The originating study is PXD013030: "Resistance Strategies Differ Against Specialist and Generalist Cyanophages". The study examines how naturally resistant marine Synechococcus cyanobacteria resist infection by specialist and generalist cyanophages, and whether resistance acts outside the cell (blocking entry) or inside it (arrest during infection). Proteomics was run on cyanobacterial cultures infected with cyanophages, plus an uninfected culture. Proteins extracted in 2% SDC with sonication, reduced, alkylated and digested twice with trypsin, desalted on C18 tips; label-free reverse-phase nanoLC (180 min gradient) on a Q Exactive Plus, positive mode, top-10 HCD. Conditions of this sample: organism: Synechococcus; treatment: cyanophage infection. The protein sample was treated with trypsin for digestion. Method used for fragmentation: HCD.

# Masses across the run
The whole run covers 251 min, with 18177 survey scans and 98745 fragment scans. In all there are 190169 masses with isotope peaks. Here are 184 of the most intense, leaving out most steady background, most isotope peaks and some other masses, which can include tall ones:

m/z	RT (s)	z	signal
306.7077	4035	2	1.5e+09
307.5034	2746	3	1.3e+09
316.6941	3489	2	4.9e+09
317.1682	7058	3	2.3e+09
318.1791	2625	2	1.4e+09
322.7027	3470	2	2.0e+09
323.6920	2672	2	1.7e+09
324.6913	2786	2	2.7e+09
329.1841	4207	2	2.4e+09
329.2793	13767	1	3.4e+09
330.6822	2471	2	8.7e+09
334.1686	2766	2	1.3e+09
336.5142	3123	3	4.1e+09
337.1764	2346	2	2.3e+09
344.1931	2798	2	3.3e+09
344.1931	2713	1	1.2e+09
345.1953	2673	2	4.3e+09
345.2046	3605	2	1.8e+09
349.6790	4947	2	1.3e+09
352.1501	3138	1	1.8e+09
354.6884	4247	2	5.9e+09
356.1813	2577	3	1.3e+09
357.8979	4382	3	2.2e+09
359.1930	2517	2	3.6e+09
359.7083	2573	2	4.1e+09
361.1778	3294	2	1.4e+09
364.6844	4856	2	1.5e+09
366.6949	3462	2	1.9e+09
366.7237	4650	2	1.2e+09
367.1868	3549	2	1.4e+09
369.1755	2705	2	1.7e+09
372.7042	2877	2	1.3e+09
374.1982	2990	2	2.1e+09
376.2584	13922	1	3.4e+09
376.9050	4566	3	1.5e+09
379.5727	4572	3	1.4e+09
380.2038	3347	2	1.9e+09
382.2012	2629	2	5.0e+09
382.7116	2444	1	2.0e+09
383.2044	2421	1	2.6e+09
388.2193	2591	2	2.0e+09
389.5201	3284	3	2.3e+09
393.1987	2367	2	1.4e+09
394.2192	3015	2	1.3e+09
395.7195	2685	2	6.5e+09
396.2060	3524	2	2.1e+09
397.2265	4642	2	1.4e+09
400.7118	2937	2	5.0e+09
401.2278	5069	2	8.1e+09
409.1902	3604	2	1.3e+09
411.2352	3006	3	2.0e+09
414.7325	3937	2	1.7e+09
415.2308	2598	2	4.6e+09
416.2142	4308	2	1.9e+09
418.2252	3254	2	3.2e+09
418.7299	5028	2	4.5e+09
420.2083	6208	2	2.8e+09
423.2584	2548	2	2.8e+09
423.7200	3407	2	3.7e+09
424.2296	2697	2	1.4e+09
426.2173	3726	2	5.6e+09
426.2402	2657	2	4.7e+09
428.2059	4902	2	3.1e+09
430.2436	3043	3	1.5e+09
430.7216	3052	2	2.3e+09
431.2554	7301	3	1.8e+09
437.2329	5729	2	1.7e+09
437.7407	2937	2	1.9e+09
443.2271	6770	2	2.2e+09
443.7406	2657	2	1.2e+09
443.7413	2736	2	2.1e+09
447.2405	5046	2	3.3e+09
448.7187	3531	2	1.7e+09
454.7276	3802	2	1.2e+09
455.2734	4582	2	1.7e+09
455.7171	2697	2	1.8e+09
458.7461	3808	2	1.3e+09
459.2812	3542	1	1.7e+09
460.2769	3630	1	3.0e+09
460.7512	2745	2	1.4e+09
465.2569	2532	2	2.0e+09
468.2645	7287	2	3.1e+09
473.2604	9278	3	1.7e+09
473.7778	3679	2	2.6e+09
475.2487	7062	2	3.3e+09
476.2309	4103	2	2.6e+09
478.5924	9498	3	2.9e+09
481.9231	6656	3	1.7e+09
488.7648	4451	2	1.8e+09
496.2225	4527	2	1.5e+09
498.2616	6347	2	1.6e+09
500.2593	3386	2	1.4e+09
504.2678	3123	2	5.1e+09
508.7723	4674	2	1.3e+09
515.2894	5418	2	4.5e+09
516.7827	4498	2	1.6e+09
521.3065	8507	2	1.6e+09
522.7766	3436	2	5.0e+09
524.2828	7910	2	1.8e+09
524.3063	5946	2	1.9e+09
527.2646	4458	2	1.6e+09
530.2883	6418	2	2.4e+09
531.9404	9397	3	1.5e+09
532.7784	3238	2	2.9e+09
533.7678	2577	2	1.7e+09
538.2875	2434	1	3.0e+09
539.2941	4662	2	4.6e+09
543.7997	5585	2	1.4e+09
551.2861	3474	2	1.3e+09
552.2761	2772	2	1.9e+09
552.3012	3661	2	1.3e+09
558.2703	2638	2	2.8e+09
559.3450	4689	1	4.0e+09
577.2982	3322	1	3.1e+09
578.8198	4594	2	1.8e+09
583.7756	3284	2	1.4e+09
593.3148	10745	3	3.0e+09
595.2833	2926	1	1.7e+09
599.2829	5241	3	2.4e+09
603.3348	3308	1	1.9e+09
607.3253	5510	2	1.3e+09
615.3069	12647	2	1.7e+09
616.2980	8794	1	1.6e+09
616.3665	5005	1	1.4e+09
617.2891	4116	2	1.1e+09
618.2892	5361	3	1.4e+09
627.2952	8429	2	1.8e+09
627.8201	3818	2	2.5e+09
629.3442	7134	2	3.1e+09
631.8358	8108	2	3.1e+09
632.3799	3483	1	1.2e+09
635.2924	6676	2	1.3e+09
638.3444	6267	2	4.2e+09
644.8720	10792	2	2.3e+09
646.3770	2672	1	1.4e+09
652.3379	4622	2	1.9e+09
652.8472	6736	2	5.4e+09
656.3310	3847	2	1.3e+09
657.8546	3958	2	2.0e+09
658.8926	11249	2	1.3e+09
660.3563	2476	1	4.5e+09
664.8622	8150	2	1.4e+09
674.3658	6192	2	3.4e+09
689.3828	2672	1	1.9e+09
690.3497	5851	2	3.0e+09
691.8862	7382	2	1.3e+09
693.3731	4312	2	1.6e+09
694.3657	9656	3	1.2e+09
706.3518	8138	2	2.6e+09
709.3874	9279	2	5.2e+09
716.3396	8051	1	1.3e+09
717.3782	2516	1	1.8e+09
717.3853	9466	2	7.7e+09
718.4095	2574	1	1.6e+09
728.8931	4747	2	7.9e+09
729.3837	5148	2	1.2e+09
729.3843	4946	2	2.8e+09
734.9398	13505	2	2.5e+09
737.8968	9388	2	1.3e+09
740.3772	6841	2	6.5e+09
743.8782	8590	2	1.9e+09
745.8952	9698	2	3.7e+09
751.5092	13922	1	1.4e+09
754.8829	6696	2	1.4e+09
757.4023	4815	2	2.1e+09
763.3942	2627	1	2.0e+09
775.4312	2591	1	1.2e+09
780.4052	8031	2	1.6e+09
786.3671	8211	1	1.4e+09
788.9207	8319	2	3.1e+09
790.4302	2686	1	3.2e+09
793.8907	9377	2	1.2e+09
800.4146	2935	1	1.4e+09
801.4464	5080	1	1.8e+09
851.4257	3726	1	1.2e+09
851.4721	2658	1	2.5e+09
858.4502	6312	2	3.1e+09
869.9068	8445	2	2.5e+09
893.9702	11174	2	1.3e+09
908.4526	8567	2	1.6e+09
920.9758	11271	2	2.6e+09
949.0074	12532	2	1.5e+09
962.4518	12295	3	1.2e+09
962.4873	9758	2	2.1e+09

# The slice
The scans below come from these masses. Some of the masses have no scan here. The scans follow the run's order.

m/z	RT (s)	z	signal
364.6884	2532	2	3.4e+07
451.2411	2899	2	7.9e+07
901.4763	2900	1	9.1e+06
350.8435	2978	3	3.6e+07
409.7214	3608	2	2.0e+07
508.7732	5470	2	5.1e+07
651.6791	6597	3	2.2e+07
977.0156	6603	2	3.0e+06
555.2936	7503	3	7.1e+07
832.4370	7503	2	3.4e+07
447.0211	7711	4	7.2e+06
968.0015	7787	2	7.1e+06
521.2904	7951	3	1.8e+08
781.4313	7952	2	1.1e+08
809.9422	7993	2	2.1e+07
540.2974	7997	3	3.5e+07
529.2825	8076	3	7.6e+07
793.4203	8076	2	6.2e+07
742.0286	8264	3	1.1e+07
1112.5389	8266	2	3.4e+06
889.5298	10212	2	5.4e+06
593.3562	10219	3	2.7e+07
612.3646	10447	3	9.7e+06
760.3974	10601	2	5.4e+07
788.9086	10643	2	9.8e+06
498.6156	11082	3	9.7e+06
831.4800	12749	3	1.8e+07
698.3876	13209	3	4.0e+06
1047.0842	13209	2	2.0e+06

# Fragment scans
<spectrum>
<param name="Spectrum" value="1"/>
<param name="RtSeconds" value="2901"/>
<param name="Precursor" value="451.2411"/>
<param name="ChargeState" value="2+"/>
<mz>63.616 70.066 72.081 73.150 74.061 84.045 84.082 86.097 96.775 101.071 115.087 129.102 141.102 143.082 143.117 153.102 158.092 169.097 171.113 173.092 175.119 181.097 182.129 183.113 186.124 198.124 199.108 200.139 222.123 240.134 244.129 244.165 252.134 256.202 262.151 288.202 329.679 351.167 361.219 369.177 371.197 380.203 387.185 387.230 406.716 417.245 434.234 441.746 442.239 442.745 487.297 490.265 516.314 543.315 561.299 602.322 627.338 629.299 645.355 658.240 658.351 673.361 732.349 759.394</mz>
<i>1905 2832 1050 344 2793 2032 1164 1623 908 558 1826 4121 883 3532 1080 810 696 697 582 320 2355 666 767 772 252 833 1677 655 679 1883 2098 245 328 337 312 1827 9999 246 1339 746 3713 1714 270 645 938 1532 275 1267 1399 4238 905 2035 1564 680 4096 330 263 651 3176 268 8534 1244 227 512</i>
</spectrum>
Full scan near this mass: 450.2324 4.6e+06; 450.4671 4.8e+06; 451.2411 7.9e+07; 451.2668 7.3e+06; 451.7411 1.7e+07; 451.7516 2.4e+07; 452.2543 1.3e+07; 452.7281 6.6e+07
What it could be:
1. AATPAEVSR 99%
Labelled peaks: 175.119 y1, 262.151 y2, 361.219 y3, 490.265 y4, 561.299 y5, 658.351 y6, 329.679 y6^2+, 759.394 y7, 380.203 y7^2+, 143.082 b2, 244.129 b3, 158.092 y1-NH3, 371.197 y7-H2O^2+, 406.716 y8-H2O^2+, 115.087 a2, 442.239 precursor-H2O^2+, 141.102 internal-PA-CO, 169.097 internal-PA, 171.113 internal-TP-CO, 173.092 internal-AT, 181.097 internal-TP-H2O, 199.108 internal-TP, 387.185 internal-AEVS, 70.066 imm P, 72.081 imm V, 74.061 imm T, 84.045 imm E-H2O

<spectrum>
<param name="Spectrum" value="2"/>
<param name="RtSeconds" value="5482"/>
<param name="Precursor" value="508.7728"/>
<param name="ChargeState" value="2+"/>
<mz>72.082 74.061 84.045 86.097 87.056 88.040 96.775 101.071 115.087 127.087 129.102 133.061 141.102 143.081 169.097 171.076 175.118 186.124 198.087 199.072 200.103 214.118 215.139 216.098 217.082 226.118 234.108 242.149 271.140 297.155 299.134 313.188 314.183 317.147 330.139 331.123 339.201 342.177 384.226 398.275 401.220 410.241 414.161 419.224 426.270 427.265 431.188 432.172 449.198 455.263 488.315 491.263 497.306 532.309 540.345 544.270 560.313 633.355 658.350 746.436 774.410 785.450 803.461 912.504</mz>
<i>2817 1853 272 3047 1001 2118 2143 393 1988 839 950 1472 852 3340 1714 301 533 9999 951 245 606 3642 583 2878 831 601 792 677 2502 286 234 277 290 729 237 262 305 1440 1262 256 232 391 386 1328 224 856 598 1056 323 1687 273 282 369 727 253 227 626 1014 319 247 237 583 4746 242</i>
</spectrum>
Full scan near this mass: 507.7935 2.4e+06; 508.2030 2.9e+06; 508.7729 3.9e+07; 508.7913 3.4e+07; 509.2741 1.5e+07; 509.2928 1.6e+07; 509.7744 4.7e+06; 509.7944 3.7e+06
What it could be:
1. AAAGALITNTN 99%
Labelled peaks: 133.061 y1, 234.108 y2, 449.198 y4, 143.081 b2, 214.118 b3, 271.140 b4, 342.177 b5, 455.263 b6, 216.098 y2-H2O, 217.082 y2-NH3, 330.139 y3-H2O, 331.123 y3-NH3, 431.188 y4-H2O, 432.172 y4-NH3, 544.270 y5-H2O, 115.087 a2, 186.124 a3, 314.183 a5, 427.265 a6, 200.103 internal-AAG, 215.139 internal-IT, 242.149 internal-GAL, 299.134 internal-TNT-H2O, 313.188 internal-AGAL, 317.147 internal-TNT, 74.061 imm T, 86.097 imm L/I, 87.056 imm N

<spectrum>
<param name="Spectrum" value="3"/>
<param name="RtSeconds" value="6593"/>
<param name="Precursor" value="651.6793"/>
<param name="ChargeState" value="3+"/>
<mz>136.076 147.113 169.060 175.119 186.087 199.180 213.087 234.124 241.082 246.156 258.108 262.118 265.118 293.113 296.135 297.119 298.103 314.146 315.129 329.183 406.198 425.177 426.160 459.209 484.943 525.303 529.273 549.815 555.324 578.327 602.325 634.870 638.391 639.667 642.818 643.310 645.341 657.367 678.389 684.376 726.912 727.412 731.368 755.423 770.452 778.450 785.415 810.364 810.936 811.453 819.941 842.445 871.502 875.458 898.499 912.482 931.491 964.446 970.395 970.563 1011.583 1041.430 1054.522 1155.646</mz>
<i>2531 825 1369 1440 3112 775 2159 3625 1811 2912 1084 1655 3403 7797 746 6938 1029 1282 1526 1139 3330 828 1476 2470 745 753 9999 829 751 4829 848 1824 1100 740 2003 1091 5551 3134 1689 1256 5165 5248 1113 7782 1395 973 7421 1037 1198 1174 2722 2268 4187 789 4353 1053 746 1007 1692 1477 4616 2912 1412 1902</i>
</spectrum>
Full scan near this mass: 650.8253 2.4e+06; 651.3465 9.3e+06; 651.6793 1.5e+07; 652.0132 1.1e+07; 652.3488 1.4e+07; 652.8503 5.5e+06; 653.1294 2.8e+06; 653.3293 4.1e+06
What it could be:
1. QGQEGPSLGQVTLKPGEAR via the M+1 peak 99%
Labelled peaks: 175.119 y1, 246.156 y2, 529.273 y5, 657.367 y6, 329.183 y6^2+, 770.452 y7, 871.502 y8, 970.563 y9, 549.815 y10^2+, 1155.646 y11, 578.327 y11^2+, 634.870 y12^2+, 678.389 y13^2+, 726.912 y14^2+, 755.423 y15^2+, 819.941 y16^2+, 912.482 y18^2+, 186.087 b2, 314.146 b3, 810.936 y16-H2O^2+, 875.458 y17-NH3^2+, 169.060 b2-NH3, 296.135 b3-H2O, 297.119 b3-NH3, 425.177 b4-H2O, 426.160 b4-NH3, 964.446 b10-H2O, 645.341 precursor-H2O^3+, 258.108 internal-QE, 315.129 internal-GQE, 727.412 y14^2+ isotope

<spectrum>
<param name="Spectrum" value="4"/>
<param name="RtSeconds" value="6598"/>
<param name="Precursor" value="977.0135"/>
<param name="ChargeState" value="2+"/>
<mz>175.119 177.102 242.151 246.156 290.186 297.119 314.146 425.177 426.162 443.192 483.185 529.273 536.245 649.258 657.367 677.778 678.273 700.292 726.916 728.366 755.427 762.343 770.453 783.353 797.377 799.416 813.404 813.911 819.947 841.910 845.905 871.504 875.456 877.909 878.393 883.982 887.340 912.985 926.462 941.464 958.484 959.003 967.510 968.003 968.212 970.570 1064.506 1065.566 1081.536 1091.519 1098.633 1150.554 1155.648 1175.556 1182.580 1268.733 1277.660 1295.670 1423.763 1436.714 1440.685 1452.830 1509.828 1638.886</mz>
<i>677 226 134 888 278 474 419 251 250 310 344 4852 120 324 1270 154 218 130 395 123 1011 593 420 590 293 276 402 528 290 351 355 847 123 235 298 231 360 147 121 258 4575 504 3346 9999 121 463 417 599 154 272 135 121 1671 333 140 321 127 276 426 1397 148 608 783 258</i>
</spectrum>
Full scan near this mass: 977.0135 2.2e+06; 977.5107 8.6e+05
What it could be:
1. QGQEGPSLGQVTLKPGEAR via the M+1 peak 99%
Labelled peaks: 175.119 y1, 246.156 y2, 529.273 y5, 657.367 y6, 770.453 y7, 871.504 y8, 970.570 y9, 1098.633 y10, 1155.648 y11, 1268.733 y12, 1452.830 y14, 726.916 y14^2+, 1509.828 y15, 755.427 y15^2+, 1638.886 y16, 819.947 y16^2+, 883.982 y17^2+, 314.146 b3, 443.192 b4, 797.377 b8, 1081.536 b11, 1182.580 b12, 1295.670 b13, 1423.763 b14, 875.456 y17-NH3^2+, 297.119 b3-NH3, 425.177 b4-H2O, 426.162 b4-NH3, 483.185 b5-NH3, 1064.506 b11-NH3, 1277.660 b13-H2O, 967.510 precursor-H2O^2+, 968.003 precursor-NH3^2+

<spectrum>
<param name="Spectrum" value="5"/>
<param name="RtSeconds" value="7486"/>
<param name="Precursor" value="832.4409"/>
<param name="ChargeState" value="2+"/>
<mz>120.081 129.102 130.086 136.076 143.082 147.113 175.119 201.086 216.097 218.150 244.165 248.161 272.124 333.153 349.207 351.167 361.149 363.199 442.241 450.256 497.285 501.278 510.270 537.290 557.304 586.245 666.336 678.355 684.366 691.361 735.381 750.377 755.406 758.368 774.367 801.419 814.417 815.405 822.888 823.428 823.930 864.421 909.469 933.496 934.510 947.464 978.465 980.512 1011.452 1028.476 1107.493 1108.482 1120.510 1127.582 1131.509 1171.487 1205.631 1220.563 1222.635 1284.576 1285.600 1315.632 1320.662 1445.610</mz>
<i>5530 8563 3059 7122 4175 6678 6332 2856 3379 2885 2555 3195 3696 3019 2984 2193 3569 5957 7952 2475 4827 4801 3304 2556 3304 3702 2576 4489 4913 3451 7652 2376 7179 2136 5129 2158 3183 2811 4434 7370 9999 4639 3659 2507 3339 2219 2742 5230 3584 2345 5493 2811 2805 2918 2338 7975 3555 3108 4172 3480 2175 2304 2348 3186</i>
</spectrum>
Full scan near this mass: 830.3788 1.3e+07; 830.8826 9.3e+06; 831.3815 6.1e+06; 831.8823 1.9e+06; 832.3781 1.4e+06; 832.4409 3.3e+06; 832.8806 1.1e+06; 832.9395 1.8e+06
What it could be:
1. RLGDLEAPQFSTTTK 90%
Labelled peaks: 147.113 y1, 248.161 y2, 349.207 y3, 450.256 y4, 537.290 y5, 909.469 y8, 1222.635 y11, 442.241 b4, 684.366 b6, 755.406 b7, 980.512 b9, 1127.582 b10, 129.102 y1-H2O, 130.086 y1-NH3, 750.377 b14-H2O^2+, 823.428 precursor-H2O^2+, 823.930 precursor-NH3^2+, 120.081 imm F

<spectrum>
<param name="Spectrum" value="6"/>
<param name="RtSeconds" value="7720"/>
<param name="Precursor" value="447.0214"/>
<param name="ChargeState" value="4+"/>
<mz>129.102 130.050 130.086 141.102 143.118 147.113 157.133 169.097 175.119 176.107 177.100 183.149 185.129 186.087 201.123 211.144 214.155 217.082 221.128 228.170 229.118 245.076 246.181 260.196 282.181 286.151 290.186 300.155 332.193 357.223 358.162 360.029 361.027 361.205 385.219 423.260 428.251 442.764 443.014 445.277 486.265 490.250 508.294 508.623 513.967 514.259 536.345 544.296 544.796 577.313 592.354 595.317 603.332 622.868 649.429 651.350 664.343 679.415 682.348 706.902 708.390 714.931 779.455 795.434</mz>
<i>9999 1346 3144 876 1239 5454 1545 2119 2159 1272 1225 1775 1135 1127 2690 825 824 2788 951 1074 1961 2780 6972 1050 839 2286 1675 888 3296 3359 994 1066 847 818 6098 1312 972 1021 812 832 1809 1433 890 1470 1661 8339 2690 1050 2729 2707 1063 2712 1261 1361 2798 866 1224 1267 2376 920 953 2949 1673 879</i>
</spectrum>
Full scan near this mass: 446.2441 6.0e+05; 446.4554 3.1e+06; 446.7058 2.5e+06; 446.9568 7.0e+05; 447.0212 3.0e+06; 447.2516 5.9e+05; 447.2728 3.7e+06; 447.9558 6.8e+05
What it could be:
1. KVEAIIRPFKLEDVK 95%
Labelled peaks: 147.113 y1, 246.181 y2, 361.205 y3, 490.250 y4, 603.332 y5, 622.868 y10^2+, 679.415 y11^2+, 714.931 y12^2+, 779.455 y13^2+, 228.170 b2, 428.251 b4, 513.967 b13^3+, 129.102 y1-H2O, 130.086 y1-NH3, 211.144 b2-NH3, 442.764 precursor-NH3^4+, 300.155 internal-VEA, 358.162 internal-LED, 443.014 precursor-NH3^4+ isotope

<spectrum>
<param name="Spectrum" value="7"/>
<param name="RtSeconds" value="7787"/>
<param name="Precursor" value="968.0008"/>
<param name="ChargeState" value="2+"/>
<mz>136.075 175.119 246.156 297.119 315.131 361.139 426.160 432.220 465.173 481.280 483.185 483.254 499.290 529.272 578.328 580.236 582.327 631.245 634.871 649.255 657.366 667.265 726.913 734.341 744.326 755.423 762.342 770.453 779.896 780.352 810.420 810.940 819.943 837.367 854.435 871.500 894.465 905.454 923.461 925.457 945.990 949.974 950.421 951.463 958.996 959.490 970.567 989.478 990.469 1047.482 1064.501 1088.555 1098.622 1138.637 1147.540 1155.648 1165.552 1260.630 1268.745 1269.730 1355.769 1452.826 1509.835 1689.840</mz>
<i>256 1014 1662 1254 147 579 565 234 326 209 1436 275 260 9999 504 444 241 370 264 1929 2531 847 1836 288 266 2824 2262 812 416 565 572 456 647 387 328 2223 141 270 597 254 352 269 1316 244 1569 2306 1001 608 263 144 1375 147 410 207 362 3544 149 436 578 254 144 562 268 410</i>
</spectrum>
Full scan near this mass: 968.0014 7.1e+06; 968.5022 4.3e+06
What it could be:
1. (-17.03)-QGQEGPSLGQVTLKPGEAR 99%
Labelled peaks: 175.119 y1, 246.156 y2, 432.220 y4, 529.272 y5, 657.366 y6, 770.453 y7, 871.500 y8, 970.567 y9, 1098.622 y10, 1155.648 y11, 578.328 y11^2+, 634.871 y12^2+, 1355.769 y13, 1452.826 y14, 726.913 y14^2+, 1509.835 y15, 755.423 y15^2+, 819.943 y16^2+, 297.119 b3, 426.160 b4, 483.185 b5, 580.236 b6, 667.265 b7, 780.352 b8, 837.367 b9, 1064.501 b11, 1165.552 b12, 1689.840 b17, 810.940 y16-H2O^2+, 465.173 b5-H2O, 649.255 b7-H2O, 762.342 b8-H2O, 1047.482 b11-NH3, 1147.540 b12-H2O, 1260.630 b13-H2O, 958.996 precursor-H2O^2+, 959.490 precursor-NH3^2+, 315.131 internal-GQE, 483.254 internal-PSLGQ, 582.327 internal-PSLGQV

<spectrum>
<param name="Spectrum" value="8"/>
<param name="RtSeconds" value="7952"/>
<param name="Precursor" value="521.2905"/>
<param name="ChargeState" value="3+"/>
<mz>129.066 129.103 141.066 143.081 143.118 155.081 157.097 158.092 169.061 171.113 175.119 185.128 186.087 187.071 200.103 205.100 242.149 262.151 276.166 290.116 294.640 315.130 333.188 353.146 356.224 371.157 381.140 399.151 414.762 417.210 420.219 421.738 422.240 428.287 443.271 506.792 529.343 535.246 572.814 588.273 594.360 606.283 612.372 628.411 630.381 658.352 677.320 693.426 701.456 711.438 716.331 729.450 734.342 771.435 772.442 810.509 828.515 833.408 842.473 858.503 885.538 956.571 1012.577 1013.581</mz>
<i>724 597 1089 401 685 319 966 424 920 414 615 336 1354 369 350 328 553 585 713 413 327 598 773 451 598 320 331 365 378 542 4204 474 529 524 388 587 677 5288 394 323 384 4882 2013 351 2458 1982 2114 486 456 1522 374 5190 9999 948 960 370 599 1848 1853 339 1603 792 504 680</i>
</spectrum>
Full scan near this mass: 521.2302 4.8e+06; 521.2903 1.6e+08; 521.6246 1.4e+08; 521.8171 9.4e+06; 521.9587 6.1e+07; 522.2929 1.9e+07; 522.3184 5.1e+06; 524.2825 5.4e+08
What it could be:
1. KSVITTVVGAADSASR 99%
Labelled peaks: 175.119 y1, 262.151 y2, 333.188 y3, 420.219 y4, 535.246 y5, 606.283 y6, 677.320 y7, 734.342 y8, 833.408 y9, 417.210 y9^2+, 428.287 b4, 630.381 b6, 729.450 b7, 828.515 b8, 414.762 b8^2+, 885.538 b9, 443.271 b9^2+, 956.571 b10, 158.092 y1-NH3, 588.273 y6-H2O, 294.640 y6-H2O^2+, 716.331 y8-H2O, 612.372 b6-H2O, 711.438 b7-H2O, 356.224 b7-H2O^2+, 810.509 b8-H2O, 701.456 a7, 129.066 internal-GA, 129.103 internal-VG-CO, 143.081 internal-AA, 157.097 internal-VG, 187.071 internal-AD, 200.103 internal-GAA, 315.130 internal-GAAD

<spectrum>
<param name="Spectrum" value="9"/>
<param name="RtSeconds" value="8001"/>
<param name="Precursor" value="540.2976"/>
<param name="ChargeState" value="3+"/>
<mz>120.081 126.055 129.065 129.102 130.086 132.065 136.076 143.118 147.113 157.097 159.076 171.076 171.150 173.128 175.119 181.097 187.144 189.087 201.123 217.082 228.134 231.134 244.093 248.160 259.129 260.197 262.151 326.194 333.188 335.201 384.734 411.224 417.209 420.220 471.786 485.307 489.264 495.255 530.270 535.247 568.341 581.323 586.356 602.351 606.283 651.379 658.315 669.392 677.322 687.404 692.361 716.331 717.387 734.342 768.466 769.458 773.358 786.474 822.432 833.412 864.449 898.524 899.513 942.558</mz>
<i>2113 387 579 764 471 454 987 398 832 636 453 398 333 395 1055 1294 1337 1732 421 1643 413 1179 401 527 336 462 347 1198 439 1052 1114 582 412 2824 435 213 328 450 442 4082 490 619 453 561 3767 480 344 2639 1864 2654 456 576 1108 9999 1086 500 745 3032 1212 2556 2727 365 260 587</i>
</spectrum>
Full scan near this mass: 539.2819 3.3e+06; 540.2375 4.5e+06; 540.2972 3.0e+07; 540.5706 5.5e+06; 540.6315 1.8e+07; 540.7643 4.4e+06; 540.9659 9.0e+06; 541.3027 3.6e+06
What it could be:
1. (+57.02)-KSVITTVVGAADSASR 25%
2. K(+57.02)SVITTVVGAADSASR 15%
3. other 60%
Labelled peaks for the first candidate: 175.119 y1, 262.151 y2, 333.188 y3, 420.220 y4, 535.247 y5, 606.283 y6, 677.322 y7, 734.342 y8, 833.412 y9, 417.209 y9^2+, 717.387 y15^2+, 485.307 b4, 586.356 b5, 687.404 b6, 786.474 b7, 942.558 b9, 471.786 b9^2+, 716.331 y8-H2O, 568.341 b5-H2O, 669.392 b6-H2O, 335.201 b6-H2O^2+, 768.466 b7-H2O, 384.734 b7-H2O^2+, 129.065 internal-GA, 129.102 internal-VG-CO, 157.097 internal-VG, 159.076 internal-SA, 173.128 internal-TV-CO, 201.123 internal-TV, 228.134 internal-VGA

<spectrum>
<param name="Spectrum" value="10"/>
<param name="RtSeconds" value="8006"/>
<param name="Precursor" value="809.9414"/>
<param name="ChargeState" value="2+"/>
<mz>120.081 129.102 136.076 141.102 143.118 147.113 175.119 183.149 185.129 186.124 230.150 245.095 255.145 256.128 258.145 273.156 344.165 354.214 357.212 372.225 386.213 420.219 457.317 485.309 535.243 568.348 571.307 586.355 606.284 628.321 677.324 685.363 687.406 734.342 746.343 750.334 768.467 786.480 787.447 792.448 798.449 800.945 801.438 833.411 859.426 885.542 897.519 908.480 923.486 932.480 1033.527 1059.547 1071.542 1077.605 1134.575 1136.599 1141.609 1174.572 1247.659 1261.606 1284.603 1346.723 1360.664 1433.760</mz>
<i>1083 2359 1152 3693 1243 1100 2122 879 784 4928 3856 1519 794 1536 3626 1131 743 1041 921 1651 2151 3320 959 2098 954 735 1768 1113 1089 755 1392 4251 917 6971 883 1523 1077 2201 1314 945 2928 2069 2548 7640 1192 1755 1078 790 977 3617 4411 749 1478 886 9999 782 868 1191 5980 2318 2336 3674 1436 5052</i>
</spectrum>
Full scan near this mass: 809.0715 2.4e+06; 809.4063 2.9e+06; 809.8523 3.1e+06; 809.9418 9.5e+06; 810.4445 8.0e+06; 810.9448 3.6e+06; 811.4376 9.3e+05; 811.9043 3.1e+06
Compared with scan 8, this peptide measures about 57.02 Da heavier. Shared peaks include scan 8's y1, y4, y5, y6, y7, y8 and y9. Moved by the same mass: scan 8's b4 to 485.309, b6 to 687.406, b8 to 885.542.
What it could be:
1. (+57.02)-KSVITTVVGAADSASR 70%
2. K(+57.02)SVITTVVGAADSASR 20%
Labelled peaks for the first candidate: 175.119 y1, 420.219 y4, 535.243 y5, 606.284 y6, 677.324 y7, 734.342 y8, 833.411 y9, 932.480 y10, 1033.527 y11, 1134.575 y12, 1247.659 y13, 1346.723 y14, 1433.760 y15, 186.124 b1, 273.156 b2, 372.225 b3, 485.309 b4, 586.355 b5, 687.406 b6, 885.542 b8, 255.145 b2-H2O, 256.128 b2-NH3, 354.214 b3-H2O, 568.348 b5-H2O, 768.467 b7-H2O, 357.212 internal-TVVG

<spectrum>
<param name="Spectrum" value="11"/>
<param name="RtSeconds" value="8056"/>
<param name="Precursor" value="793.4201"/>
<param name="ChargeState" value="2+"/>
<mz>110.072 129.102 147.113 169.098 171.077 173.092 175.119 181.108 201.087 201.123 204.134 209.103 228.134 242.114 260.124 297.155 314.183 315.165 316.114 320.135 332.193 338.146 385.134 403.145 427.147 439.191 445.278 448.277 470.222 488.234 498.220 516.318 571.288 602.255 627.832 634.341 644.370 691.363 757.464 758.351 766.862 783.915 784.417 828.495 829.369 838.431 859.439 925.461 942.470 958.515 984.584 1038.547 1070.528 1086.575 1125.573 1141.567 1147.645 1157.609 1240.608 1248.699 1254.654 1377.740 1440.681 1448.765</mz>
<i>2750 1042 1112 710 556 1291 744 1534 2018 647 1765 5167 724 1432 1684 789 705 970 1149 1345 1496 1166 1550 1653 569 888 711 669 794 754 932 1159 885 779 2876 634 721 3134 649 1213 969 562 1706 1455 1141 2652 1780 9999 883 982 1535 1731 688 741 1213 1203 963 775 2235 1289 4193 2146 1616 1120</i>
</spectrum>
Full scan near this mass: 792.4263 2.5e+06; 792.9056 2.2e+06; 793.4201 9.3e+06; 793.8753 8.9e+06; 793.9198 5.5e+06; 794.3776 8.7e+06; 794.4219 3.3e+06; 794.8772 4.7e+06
What it could be:
1. HAETYGVALQALQGK 99%
Labelled peaks: 147.113 y1, 204.134 y2, 332.193 y3, 445.278 y4, 516.318 y5, 644.370 y6, 757.464 y7, 828.495 y8, 984.584 y10, 1147.645 y11, 1248.699 y12, 1377.740 y13, 1448.765 y14, 209.103 b2, 338.146 b3, 439.191 b4, 602.255 b5, 758.351 b7, 942.470 b9, 1070.528 b10, 1141.567 b11, 571.288 b11^2+, 1254.654 b12, 627.832 b12^2+, 129.102 y1-H2O, 314.183 y3-H2O, 315.165 y3-NH3, 320.135 b3-H2O, 181.108 a2, 784.417 precursor-H2O^2+, 173.092 internal-AE-CO, 201.087 internal-AE, 228.134 internal-GVA, 110.072 imm H

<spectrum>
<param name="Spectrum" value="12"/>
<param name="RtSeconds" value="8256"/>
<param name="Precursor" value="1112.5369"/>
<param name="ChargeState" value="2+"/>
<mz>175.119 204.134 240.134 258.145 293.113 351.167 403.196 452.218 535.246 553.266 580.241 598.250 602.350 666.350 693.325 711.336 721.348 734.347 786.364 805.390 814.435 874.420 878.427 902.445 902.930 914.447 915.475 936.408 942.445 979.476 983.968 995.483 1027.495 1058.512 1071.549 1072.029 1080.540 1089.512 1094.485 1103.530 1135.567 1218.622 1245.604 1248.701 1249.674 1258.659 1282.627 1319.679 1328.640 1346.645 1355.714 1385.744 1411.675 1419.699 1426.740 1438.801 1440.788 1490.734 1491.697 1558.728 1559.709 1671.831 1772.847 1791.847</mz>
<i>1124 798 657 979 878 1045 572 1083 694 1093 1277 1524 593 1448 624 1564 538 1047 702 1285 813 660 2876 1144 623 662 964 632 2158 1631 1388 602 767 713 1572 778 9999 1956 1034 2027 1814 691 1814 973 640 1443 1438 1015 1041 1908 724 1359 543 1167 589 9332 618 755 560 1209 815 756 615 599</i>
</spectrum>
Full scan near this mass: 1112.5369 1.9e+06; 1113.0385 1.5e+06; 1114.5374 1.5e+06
What it could be:
1. (+57.02)-ISYGGAQAHFGVTPDLTTM(+15.99)GK 80%
2. other 20%
Labelled peaks: 204.134 y2, 351.167 y3, 452.218 y4, 553.266 y5, 666.350 y6, 878.427 y8, 979.476 y9, 1135.567 y11, 1282.627 y12, 1419.699 y13, 1490.734 y14, 902.445 y18^2+, 983.968 y19^2+, 1027.495 y20^2+, 258.145 b2, 535.246 b5, 734.347 b7, 805.390 b8, 942.445 b9, 1089.512 b10, 1245.604 b12, 1346.645 b13, 1558.728 b15, 1671.831 b16, 1772.847 b17, 602.350 y6-CH4SO, 814.435 y8-CH4SO, 915.475 y9-CH4SO, 1426.740 y14-CH4SO, 995.483 y20-CH4SO^2+, 240.134 b2-H2O, 403.196 b3-H2O, 1328.640 b13-H2O, 914.447 a9, 1080.540 precursor-CH4SO^2+, 1103.530 precursor-H2O^2+

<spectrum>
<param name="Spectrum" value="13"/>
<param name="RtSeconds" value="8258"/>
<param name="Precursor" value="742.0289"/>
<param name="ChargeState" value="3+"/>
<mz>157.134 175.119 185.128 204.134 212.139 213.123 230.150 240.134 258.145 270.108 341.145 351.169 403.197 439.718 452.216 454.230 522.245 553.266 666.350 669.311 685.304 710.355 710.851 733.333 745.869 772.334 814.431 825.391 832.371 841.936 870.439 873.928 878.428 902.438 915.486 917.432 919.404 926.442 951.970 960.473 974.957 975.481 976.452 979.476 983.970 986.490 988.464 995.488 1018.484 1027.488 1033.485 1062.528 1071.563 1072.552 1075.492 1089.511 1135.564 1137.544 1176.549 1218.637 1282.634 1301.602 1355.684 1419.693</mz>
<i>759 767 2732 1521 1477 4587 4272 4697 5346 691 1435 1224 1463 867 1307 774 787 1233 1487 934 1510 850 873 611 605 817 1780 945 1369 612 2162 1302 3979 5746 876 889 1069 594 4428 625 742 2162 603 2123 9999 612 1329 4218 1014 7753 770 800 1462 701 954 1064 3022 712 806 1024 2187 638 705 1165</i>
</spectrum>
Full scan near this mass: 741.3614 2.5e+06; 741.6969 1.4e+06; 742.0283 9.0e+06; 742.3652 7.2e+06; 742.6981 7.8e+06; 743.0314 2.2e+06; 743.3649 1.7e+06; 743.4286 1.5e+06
What it could be:
1. (+57.02)-ISYGGAQAHFGVTPDLTTM(+15.99)GK 85%
2. other 15%
Labelled peaks: 204.134 y2, 351.169 y3, 452.216 y4, 553.266 y5, 666.350 y6, 878.428 y8, 439.718 y8^2+, 979.476 y9, 1135.564 y11, 1282.634 y12, 1419.693 y13, 710.355 y13^2+, 745.869 y14^2+, 873.928 y17^2+, 902.438 y18^2+, 983.970 y19^2+, 1027.488 y20^2+, 258.145 b2, 1089.511 b10, 814.431 y8-CH4SO, 1071.563 y11-CH4SO, 1218.637 y12-CH4SO, 870.439 y18-CH4SO^2+, 951.970 y19-CH4SO^2+, 974.957 y19-H2O^2+, 995.488 y20-CH4SO^2+, 1018.484 y20-H2O^2+, 240.134 b2-H2O, 403.197 b3-H2O, 230.150 a2, 710.851 y13^2+ isotope

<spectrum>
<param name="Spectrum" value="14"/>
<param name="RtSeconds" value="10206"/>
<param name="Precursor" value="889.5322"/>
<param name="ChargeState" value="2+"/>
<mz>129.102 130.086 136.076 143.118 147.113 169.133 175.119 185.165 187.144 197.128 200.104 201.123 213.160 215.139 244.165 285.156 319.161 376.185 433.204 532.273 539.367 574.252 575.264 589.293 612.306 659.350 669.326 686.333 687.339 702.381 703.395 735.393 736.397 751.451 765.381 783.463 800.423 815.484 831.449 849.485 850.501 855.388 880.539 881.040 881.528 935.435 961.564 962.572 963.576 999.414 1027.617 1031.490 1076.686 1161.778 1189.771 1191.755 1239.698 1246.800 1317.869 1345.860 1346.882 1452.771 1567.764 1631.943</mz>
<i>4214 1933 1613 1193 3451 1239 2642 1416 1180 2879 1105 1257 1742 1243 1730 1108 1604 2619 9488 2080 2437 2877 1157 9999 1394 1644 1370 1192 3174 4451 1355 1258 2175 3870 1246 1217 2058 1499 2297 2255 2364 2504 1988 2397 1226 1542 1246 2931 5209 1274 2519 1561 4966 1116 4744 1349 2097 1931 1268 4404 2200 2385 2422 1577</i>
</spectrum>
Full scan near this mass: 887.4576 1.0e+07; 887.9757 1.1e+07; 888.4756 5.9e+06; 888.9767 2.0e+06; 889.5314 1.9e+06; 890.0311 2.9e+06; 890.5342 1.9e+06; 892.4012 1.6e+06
What it could be:
1. VLLGRPDVLIIGVGGGDK 99%
Labelled peaks: 147.113 y1, 319.161 y3, 376.185 y4, 433.204 y5, 532.273 y6, 589.293 y7, 702.381 y8, 1027.617 y11, 1239.698 y13, 783.463 y16^2+, 213.160 b2, 539.367 b5, 751.451 b7, 1076.686 b10, 1189.771 b11, 1246.800 b12, 1345.860 b13, 1631.943 b17, 129.102 y1-H2O, 130.086 y1-NH3, 185.165 a2, 1161.778 a11, 1317.869 a13

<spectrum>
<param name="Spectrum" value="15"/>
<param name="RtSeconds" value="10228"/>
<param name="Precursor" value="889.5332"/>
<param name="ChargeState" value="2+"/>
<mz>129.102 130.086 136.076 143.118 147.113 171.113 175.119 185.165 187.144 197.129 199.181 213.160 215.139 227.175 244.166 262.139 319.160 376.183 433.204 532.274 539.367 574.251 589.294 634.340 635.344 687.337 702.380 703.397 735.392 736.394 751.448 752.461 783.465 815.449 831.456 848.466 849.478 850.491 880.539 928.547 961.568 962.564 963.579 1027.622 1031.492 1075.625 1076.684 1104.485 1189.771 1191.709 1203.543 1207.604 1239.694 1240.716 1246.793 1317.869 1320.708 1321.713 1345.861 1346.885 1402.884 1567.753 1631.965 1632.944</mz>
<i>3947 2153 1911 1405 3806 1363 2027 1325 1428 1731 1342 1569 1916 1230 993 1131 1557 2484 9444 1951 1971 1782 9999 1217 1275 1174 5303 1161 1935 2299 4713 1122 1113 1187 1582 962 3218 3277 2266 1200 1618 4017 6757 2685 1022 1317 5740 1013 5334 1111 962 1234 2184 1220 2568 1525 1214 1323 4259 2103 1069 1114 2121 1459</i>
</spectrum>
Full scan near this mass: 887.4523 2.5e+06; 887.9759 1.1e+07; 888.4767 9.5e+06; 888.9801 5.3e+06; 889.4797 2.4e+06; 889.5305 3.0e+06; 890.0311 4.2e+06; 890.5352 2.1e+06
Same precursor as scan 14 and at about the same time. Shared peaks include scan 14's y3, y4, y5, y6, y7, y8, y11 and y13.
What it could be:
1. VLLGRPDVLIIGVGGGDK 99%
Labelled peaks: 147.113 y1, 262.139 y2, 319.160 y3, 376.183 y4, 433.204 y5, 532.274 y6, 589.294 y7, 702.380 y8, 928.547 y10, 1027.622 y11, 1239.694 y13, 213.160 b2, 539.367 b5, 751.448 b7, 1076.684 b10, 1189.771 b11, 1246.793 b12, 1345.861 b13, 1402.884 b14, 1631.965 b17, 129.102 y1-H2O, 130.086 y1-NH3, 185.165 a2, 1317.869 a13, 143.118 internal-LG-CO, 171.113 internal-LG, 199.181 internal-LL-CO, 227.175 internal-LL

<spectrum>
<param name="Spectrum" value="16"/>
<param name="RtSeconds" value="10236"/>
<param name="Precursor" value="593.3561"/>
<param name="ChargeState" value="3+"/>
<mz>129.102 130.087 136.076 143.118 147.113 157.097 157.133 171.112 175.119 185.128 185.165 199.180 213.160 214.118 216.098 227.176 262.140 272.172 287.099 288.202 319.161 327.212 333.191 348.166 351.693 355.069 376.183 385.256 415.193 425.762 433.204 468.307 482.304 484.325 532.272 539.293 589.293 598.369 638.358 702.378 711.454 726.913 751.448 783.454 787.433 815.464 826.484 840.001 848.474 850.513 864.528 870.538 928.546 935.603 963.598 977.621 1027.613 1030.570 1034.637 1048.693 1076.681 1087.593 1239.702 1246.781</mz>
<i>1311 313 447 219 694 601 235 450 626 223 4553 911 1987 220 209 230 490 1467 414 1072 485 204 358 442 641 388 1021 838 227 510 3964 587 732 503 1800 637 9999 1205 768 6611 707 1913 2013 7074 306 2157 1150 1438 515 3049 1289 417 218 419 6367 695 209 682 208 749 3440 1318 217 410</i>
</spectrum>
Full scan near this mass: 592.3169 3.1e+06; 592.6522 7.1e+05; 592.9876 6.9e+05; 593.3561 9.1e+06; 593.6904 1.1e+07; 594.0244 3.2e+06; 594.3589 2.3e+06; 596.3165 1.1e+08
The same neutral mass as scan 14, in a different charge state. The peaks in common include that scan's y4, y5, y6, y7, y8, y11, y13 and y16^2+.
What it could be:
1. VLLGRPDVLIIGVGGGDK 99%
Labelled peaks: 147.113 y1, 262.140 y2, 319.161 y3, 376.183 y4, 433.204 y5, 532.272 y6, 589.293 y7, 702.378 y8, 351.693 y8^2+, 815.464 y9, 928.546 y10, 1027.613 y11, 1239.702 y13, 726.913 y15^2+, 783.454 y16^2+, 840.001 y17^2+, 213.160 b2, 751.448 b7, 850.513 b8, 425.762 b8^2+, 963.598 b9, 482.304 b9^2+, 1076.681 b10, 1246.781 b12, 129.102 y1-H2O, 130.087 y1-NH3, 415.193 y5-H2O, 185.165 a2, 935.603 a9, 1048.693 a10, 143.118 internal-LG-CO, 157.097 internal-GV, 171.112 internal-LG, 199.180 internal-LL-CO, 214.118 internal-GVG, 227.176 internal-LL, 287.099 internal-GGGD, 327.212 internal-LGR

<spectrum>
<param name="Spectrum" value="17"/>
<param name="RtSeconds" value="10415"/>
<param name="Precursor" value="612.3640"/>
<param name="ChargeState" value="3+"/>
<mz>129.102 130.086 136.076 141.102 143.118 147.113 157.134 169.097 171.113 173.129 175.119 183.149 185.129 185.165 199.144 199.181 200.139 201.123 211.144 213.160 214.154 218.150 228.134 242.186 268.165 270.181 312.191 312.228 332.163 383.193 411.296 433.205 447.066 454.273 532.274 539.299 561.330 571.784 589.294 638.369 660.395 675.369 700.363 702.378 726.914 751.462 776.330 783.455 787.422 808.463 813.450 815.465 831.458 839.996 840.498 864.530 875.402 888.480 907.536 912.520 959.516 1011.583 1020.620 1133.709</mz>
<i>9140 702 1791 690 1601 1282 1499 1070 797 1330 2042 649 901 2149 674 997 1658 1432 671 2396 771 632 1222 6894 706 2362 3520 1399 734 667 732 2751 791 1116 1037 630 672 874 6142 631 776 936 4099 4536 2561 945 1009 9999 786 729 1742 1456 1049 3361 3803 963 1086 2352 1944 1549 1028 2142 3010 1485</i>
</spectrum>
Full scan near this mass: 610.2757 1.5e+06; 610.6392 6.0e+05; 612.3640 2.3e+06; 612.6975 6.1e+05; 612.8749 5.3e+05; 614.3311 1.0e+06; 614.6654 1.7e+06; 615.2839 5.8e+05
Relative to scan 15, this peptide measures about 57.02 Da heavier. Recurring here: that scan's y1, y5, y6, y7 and y8. Moved by the same mass: that scan's b2 to 270.181, b7 to 808.463, b10 to 1133.709.
What it could be:
1. (+57.02)-VLLGRPDVLIIGVGGGDK 80%
2. other 20%
Labelled peaks: 147.113 y1, 433.205 y5, 532.274 y6, 589.294 y7, 702.378 y8, 815.465 y9, 726.914 y15^2+, 783.455 y16^2+, 839.996 y17^2+, 270.181 b2, 808.463 b7, 907.536 b8, 454.273 b8^2+, 1020.620 b9, 1133.709 b10, 130.086 y1-NH3, 129.102 a1, 242.186 a2, 143.118 internal-LG-CO, 171.113 internal-LG, 185.165 internal-VL-CO, 213.160 internal-VL, 840.498 y17^2+ isotope

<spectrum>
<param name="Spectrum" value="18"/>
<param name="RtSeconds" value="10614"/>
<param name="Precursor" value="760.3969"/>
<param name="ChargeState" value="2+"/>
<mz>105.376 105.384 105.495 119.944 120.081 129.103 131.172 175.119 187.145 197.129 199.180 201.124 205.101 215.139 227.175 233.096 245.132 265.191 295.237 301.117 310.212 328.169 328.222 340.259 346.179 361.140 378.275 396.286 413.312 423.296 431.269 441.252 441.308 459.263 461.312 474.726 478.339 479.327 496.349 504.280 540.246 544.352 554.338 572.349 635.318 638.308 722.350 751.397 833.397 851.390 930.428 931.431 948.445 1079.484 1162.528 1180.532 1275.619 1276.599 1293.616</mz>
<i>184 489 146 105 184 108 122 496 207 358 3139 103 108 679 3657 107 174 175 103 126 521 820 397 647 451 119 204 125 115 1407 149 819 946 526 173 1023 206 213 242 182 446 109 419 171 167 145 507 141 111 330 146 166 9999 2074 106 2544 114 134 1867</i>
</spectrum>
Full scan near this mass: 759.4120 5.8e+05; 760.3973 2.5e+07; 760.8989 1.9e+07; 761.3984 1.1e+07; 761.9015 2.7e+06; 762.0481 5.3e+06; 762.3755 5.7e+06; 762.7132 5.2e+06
What it could be:
1. LILTMPESMSIER 99%
Labelled peaks: 175.119 y1, 504.280 y4, 635.318 y5, 722.350 y6, 851.390 y7, 948.445 y8, 474.726 y8^2+, 1079.484 y9, 540.246 y9^2+, 1180.532 y10, 1293.616 y11, 227.175 b2, 340.259 b3, 441.308 b4, 572.349 b5, 930.428 y8-H2O, 1162.528 y10-H2O, 1276.599 y11-NH3, 638.308 y11-H2O^2+, 423.296 b4-H2O, 554.338 b5-H2O, 199.180 a2, 413.312 a4, 544.352 a5, 751.397 precursor-H2O^2+, 187.145 internal-LT-CO, 197.129 internal-LT-H2O, 201.124 internal-SI, 205.101 internal-TM-CO, 215.139 internal-LT, 233.096 internal-TM, 310.212 internal-ILT-H2O, 328.169 internal-LTM-H2O, 328.222 internal-ILT, 346.179 internal-LTM, 459.263 internal-ILTM, 931.431 y8-H2O isotope

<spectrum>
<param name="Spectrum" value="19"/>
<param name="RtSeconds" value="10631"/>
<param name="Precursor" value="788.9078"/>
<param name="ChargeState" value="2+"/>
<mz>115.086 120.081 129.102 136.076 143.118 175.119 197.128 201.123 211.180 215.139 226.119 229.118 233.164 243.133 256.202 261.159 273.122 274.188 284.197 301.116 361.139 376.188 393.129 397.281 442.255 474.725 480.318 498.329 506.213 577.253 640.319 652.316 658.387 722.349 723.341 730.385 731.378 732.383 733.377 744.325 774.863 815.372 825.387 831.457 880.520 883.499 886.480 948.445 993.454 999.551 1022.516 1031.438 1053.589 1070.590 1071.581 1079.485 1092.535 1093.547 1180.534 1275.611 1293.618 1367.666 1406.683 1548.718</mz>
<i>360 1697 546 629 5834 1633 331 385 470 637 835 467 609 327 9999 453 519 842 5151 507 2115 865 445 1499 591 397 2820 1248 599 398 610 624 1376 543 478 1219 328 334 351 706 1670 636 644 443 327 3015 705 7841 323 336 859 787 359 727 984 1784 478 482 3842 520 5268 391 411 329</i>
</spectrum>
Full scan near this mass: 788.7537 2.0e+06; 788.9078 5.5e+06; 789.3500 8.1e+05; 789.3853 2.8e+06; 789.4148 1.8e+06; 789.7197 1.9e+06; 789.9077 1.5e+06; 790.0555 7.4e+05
Relative to scan 18, the neutral mass is about 57.02 Da heavier. The peaks in common include scan 18's y1, y6, y8, y8^2+, y9, y10 and y11. Moved by the same mass: that scan's b2 to 284.197, b3 to 397.281, b4 to 498.329.
What it could be:
1. (+57.02)-LILTMPESMSIER 65%
2. other 35%
Labelled peaks: 175.119 y1, 722.349 y6, 948.445 y8, 474.725 y8^2+, 1079.485 y9, 1180.534 y10, 1293.618 y11, 284.197 b2, 397.281 b3, 498.329 b4, 1275.611 y11-H2O, 480.318 b4-H2O, 143.118 a1, 256.202 a2, 197.128 internal-LT-H2O, 201.123 internal-SI, 215.139 internal-LT, 243.133 internal-IE

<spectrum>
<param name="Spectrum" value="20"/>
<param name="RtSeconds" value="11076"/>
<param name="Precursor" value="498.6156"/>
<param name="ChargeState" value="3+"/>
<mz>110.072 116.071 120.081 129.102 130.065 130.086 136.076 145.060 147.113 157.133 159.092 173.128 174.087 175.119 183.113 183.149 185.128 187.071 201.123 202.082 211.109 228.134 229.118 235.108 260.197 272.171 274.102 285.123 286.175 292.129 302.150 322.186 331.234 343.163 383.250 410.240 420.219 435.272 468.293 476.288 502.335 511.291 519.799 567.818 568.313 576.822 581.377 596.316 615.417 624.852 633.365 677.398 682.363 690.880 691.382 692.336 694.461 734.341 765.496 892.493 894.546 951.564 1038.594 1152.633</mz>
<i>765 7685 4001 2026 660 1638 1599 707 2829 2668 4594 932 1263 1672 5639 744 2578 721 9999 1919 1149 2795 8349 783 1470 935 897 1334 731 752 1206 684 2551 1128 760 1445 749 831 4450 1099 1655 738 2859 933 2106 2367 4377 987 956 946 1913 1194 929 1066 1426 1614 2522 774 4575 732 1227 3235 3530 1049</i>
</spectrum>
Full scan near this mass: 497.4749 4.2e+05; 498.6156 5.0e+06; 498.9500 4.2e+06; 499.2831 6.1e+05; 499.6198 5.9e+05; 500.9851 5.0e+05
What it could be:
1. LDLNSGEALLHALK 99%
Labelled peaks: 147.113 y1, 260.197 y2, 331.234 y3, 468.293 y4, 581.377 y5, 694.461 y6, 765.496 y7, 383.250 y7^2+, 894.546 y8, 951.564 y9, 476.288 y9^2+, 1038.594 y10, 519.799 y10^2+, 1152.633 y11, 576.822 y11^2+, 633.365 y12^2+, 690.880 y13^2+, 229.118 b2, 129.102 y1-H2O, 130.086 y1-NH3, 511.291 y10-NH3^2+, 567.818 y11-H2O^2+, 568.313 y11-NH3^2+, 624.852 y12-NH3^2+, 682.363 y13-NH3^2+, 211.109 b2-H2O, 201.123 a2, 145.060 internal-SG, 157.133 internal-AL-CO, 174.087 internal-NS-CO, 185.128 internal-AL, 187.071 internal-GE, 202.082 internal-NS, 228.134 internal-LN, 274.102 internal-SGE, 322.186 internal-LHA, 343.163 internal-DLN, 435.272 internal-ALLH, 110.072 imm H, 691.382 y13^2+ isotope

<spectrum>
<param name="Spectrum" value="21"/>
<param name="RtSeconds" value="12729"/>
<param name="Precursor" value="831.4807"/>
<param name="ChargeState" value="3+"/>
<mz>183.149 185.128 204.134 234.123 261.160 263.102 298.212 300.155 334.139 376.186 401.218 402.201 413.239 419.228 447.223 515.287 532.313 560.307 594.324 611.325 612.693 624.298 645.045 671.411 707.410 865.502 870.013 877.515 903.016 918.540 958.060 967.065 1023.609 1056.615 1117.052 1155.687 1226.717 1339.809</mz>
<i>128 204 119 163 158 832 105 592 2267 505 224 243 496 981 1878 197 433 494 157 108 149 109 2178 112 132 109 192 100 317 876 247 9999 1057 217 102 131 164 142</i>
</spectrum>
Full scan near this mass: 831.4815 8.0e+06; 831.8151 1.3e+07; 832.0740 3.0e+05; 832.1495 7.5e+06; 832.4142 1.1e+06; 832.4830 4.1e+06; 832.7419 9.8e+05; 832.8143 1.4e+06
What it could be:
1. FDAILPPGTGAILAVAASRPTVVAGK 90%
Labelled peaks: 204.134 y2, 671.411 y7, 1056.615 y11, 1155.687 y12, 1226.717 y13, 1339.809 y14, 870.013 y19^2+, 918.540 y20^2+, 967.065 y21^2+, 1023.609 y22^2+, 263.102 b2, 334.139 b3, 447.223 b4, 560.307 b5, 958.060 y21-H2O^2+, 419.228 a4, 532.313 a5, 185.128 internal-AI, 298.212 internal-AIL, 300.155 internal-DAI, 413.239 internal-DAIL

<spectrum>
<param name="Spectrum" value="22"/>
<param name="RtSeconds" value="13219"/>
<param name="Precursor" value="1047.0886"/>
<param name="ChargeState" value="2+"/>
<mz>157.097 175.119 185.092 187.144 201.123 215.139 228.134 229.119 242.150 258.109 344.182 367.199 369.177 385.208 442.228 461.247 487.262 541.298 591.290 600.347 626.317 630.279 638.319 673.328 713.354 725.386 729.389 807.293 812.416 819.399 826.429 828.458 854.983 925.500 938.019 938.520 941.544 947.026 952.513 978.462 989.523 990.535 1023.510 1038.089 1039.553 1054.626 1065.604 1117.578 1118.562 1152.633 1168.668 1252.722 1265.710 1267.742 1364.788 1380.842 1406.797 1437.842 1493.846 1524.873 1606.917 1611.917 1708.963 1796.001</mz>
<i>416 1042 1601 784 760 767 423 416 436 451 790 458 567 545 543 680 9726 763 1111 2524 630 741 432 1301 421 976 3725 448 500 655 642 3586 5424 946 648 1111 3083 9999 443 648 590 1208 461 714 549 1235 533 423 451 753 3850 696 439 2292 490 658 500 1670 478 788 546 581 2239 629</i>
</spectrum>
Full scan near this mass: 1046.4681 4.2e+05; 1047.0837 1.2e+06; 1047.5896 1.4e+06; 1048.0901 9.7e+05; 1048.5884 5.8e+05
What it could be:
1. LSPSPSSGLVNLLVEIPAGSR 99%
Labelled peaks: 175.119 y1, 487.262 y5, 600.347 y6, 729.389 y7, 828.458 y8, 941.544 y9, 1054.626 y10, 1168.668 y11, 1267.742 y12, 1437.842 y14, 1524.873 y15, 1611.917 y16, 1708.963 y17, 854.983 y17^2+, 1796.001 y18, 947.026 y19^2+, 990.535 y20^2+, 201.123 b2, 385.208 b4, 713.354 b8, 826.429 b9, 925.500 b10, 1039.553 b11, 1152.633 b12, 1265.710 b13, 1364.788 b14, 1606.917 b16, 938.019 y19-H2O^2+, 938.520 y19-NH3^2+, 367.199 b4-H2O, 638.319 b7-H2O, 1038.089 precursor-H2O^2+, 157.097 internal-SP-CO, 185.092 internal-SP, 228.134 internal-NL, 229.119 internal-VE, 369.177 internal-SPSP, 442.228 internal-PSSGL, 541.298 internal-PSSGLV

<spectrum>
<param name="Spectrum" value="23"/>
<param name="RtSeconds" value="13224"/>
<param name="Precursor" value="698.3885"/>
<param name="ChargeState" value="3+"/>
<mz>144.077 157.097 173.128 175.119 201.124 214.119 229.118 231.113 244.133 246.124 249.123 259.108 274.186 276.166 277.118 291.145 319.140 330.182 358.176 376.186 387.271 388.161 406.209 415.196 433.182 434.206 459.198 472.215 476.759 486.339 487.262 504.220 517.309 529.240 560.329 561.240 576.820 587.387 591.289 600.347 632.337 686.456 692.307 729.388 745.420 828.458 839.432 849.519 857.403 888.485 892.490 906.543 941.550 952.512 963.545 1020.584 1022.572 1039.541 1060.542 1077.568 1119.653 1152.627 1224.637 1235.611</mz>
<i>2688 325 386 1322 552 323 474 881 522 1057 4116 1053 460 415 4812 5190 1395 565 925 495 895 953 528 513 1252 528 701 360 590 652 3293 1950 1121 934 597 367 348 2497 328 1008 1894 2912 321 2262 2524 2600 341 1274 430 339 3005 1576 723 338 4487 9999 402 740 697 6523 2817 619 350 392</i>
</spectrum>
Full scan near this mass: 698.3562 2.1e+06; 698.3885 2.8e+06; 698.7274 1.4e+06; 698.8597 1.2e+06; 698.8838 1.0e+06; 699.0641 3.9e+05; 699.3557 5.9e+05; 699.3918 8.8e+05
Same neutral mass as scan 22, in a different charge state and at about the same time. Recurring here: scan 22's b11, b12, y1, y5, y6, y7, y8 and y9.
What it could be:
1. LSPSPSSGLVNLLVEIPAGSR 90%
Labelled peaks: 175.119 y1, 487.262 y5, 244.133 y5^2+, 600.347 y6, 729.388 y7, 828.458 y8, 941.550 y9, 201.124 b2, 1039.541 b11, 1152.627 b12, 173.128 a2
Probably mixed in: EFVGGGYVTVLVR (2+, m/z 698.39): 274.186 y2, 277.118 b2, 376.186 b3, 387.271 y3, 486.339 y4, 587.387 y5, 686.456 y6, 849.519 y7, 906.543 y8, 1020.584 y10, 1119.653 y11

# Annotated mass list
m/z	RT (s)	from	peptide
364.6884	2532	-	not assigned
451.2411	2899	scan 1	AATPAEVSR
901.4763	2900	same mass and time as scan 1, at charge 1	AATPAEVSR
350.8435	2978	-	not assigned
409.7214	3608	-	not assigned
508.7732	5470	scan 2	AAAGALITNTN
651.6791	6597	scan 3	QGQEGPSLGQVTLKPGEAR via the M+1 peak
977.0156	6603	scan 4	QGQEGPSLGQVTLKPGEAR via the M+1 peak
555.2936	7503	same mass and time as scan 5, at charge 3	RLGDLEAPQFSTTTK
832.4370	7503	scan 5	RLGDLEAPQFSTTTK
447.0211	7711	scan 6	KVEAIIRPFKLEDVK
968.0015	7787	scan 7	(-17.03)-QGQEGPSLGQVTLKPGEAR
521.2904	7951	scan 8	KSVITTVVGAADSASR
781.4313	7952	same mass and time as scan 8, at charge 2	KSVITTVVGAADSASR
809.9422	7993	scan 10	(+57.02)-KSVITTVVGAADSASR (site uncertain)
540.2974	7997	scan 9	(+57.02)-KSVITTVVGAADSASR (only a guess)
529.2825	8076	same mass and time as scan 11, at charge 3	HAETYGVALQALQGK
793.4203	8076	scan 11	HAETYGVALQALQGK
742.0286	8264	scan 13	(+57.02)-ISYGGAQAHFGVTPDLTTM(+15.99)GK
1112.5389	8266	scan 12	(+57.02)-ISYGGAQAHFGVTPDLTTM(+15.99)GK (uncertain)
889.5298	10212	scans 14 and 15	VLLGRPDVLIIGVGGGDK
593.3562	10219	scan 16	VLLGRPDVLIIGVGGGDK
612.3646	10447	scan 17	(+57.02)-VLLGRPDVLIIGVGGGDK (uncertain)
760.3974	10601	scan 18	LILTMPESMSIER
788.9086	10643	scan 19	(+57.02)-LILTMPESMSIER (uncertain)
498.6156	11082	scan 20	LDLNSGEALLHALK
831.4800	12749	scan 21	FDAILPPGTGAILAVAASRPTVVAGK
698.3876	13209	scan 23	LSPSPSSGLVNLLVEIPAGSR
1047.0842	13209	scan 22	LSPSPSSGLVNLLVEIPAGSR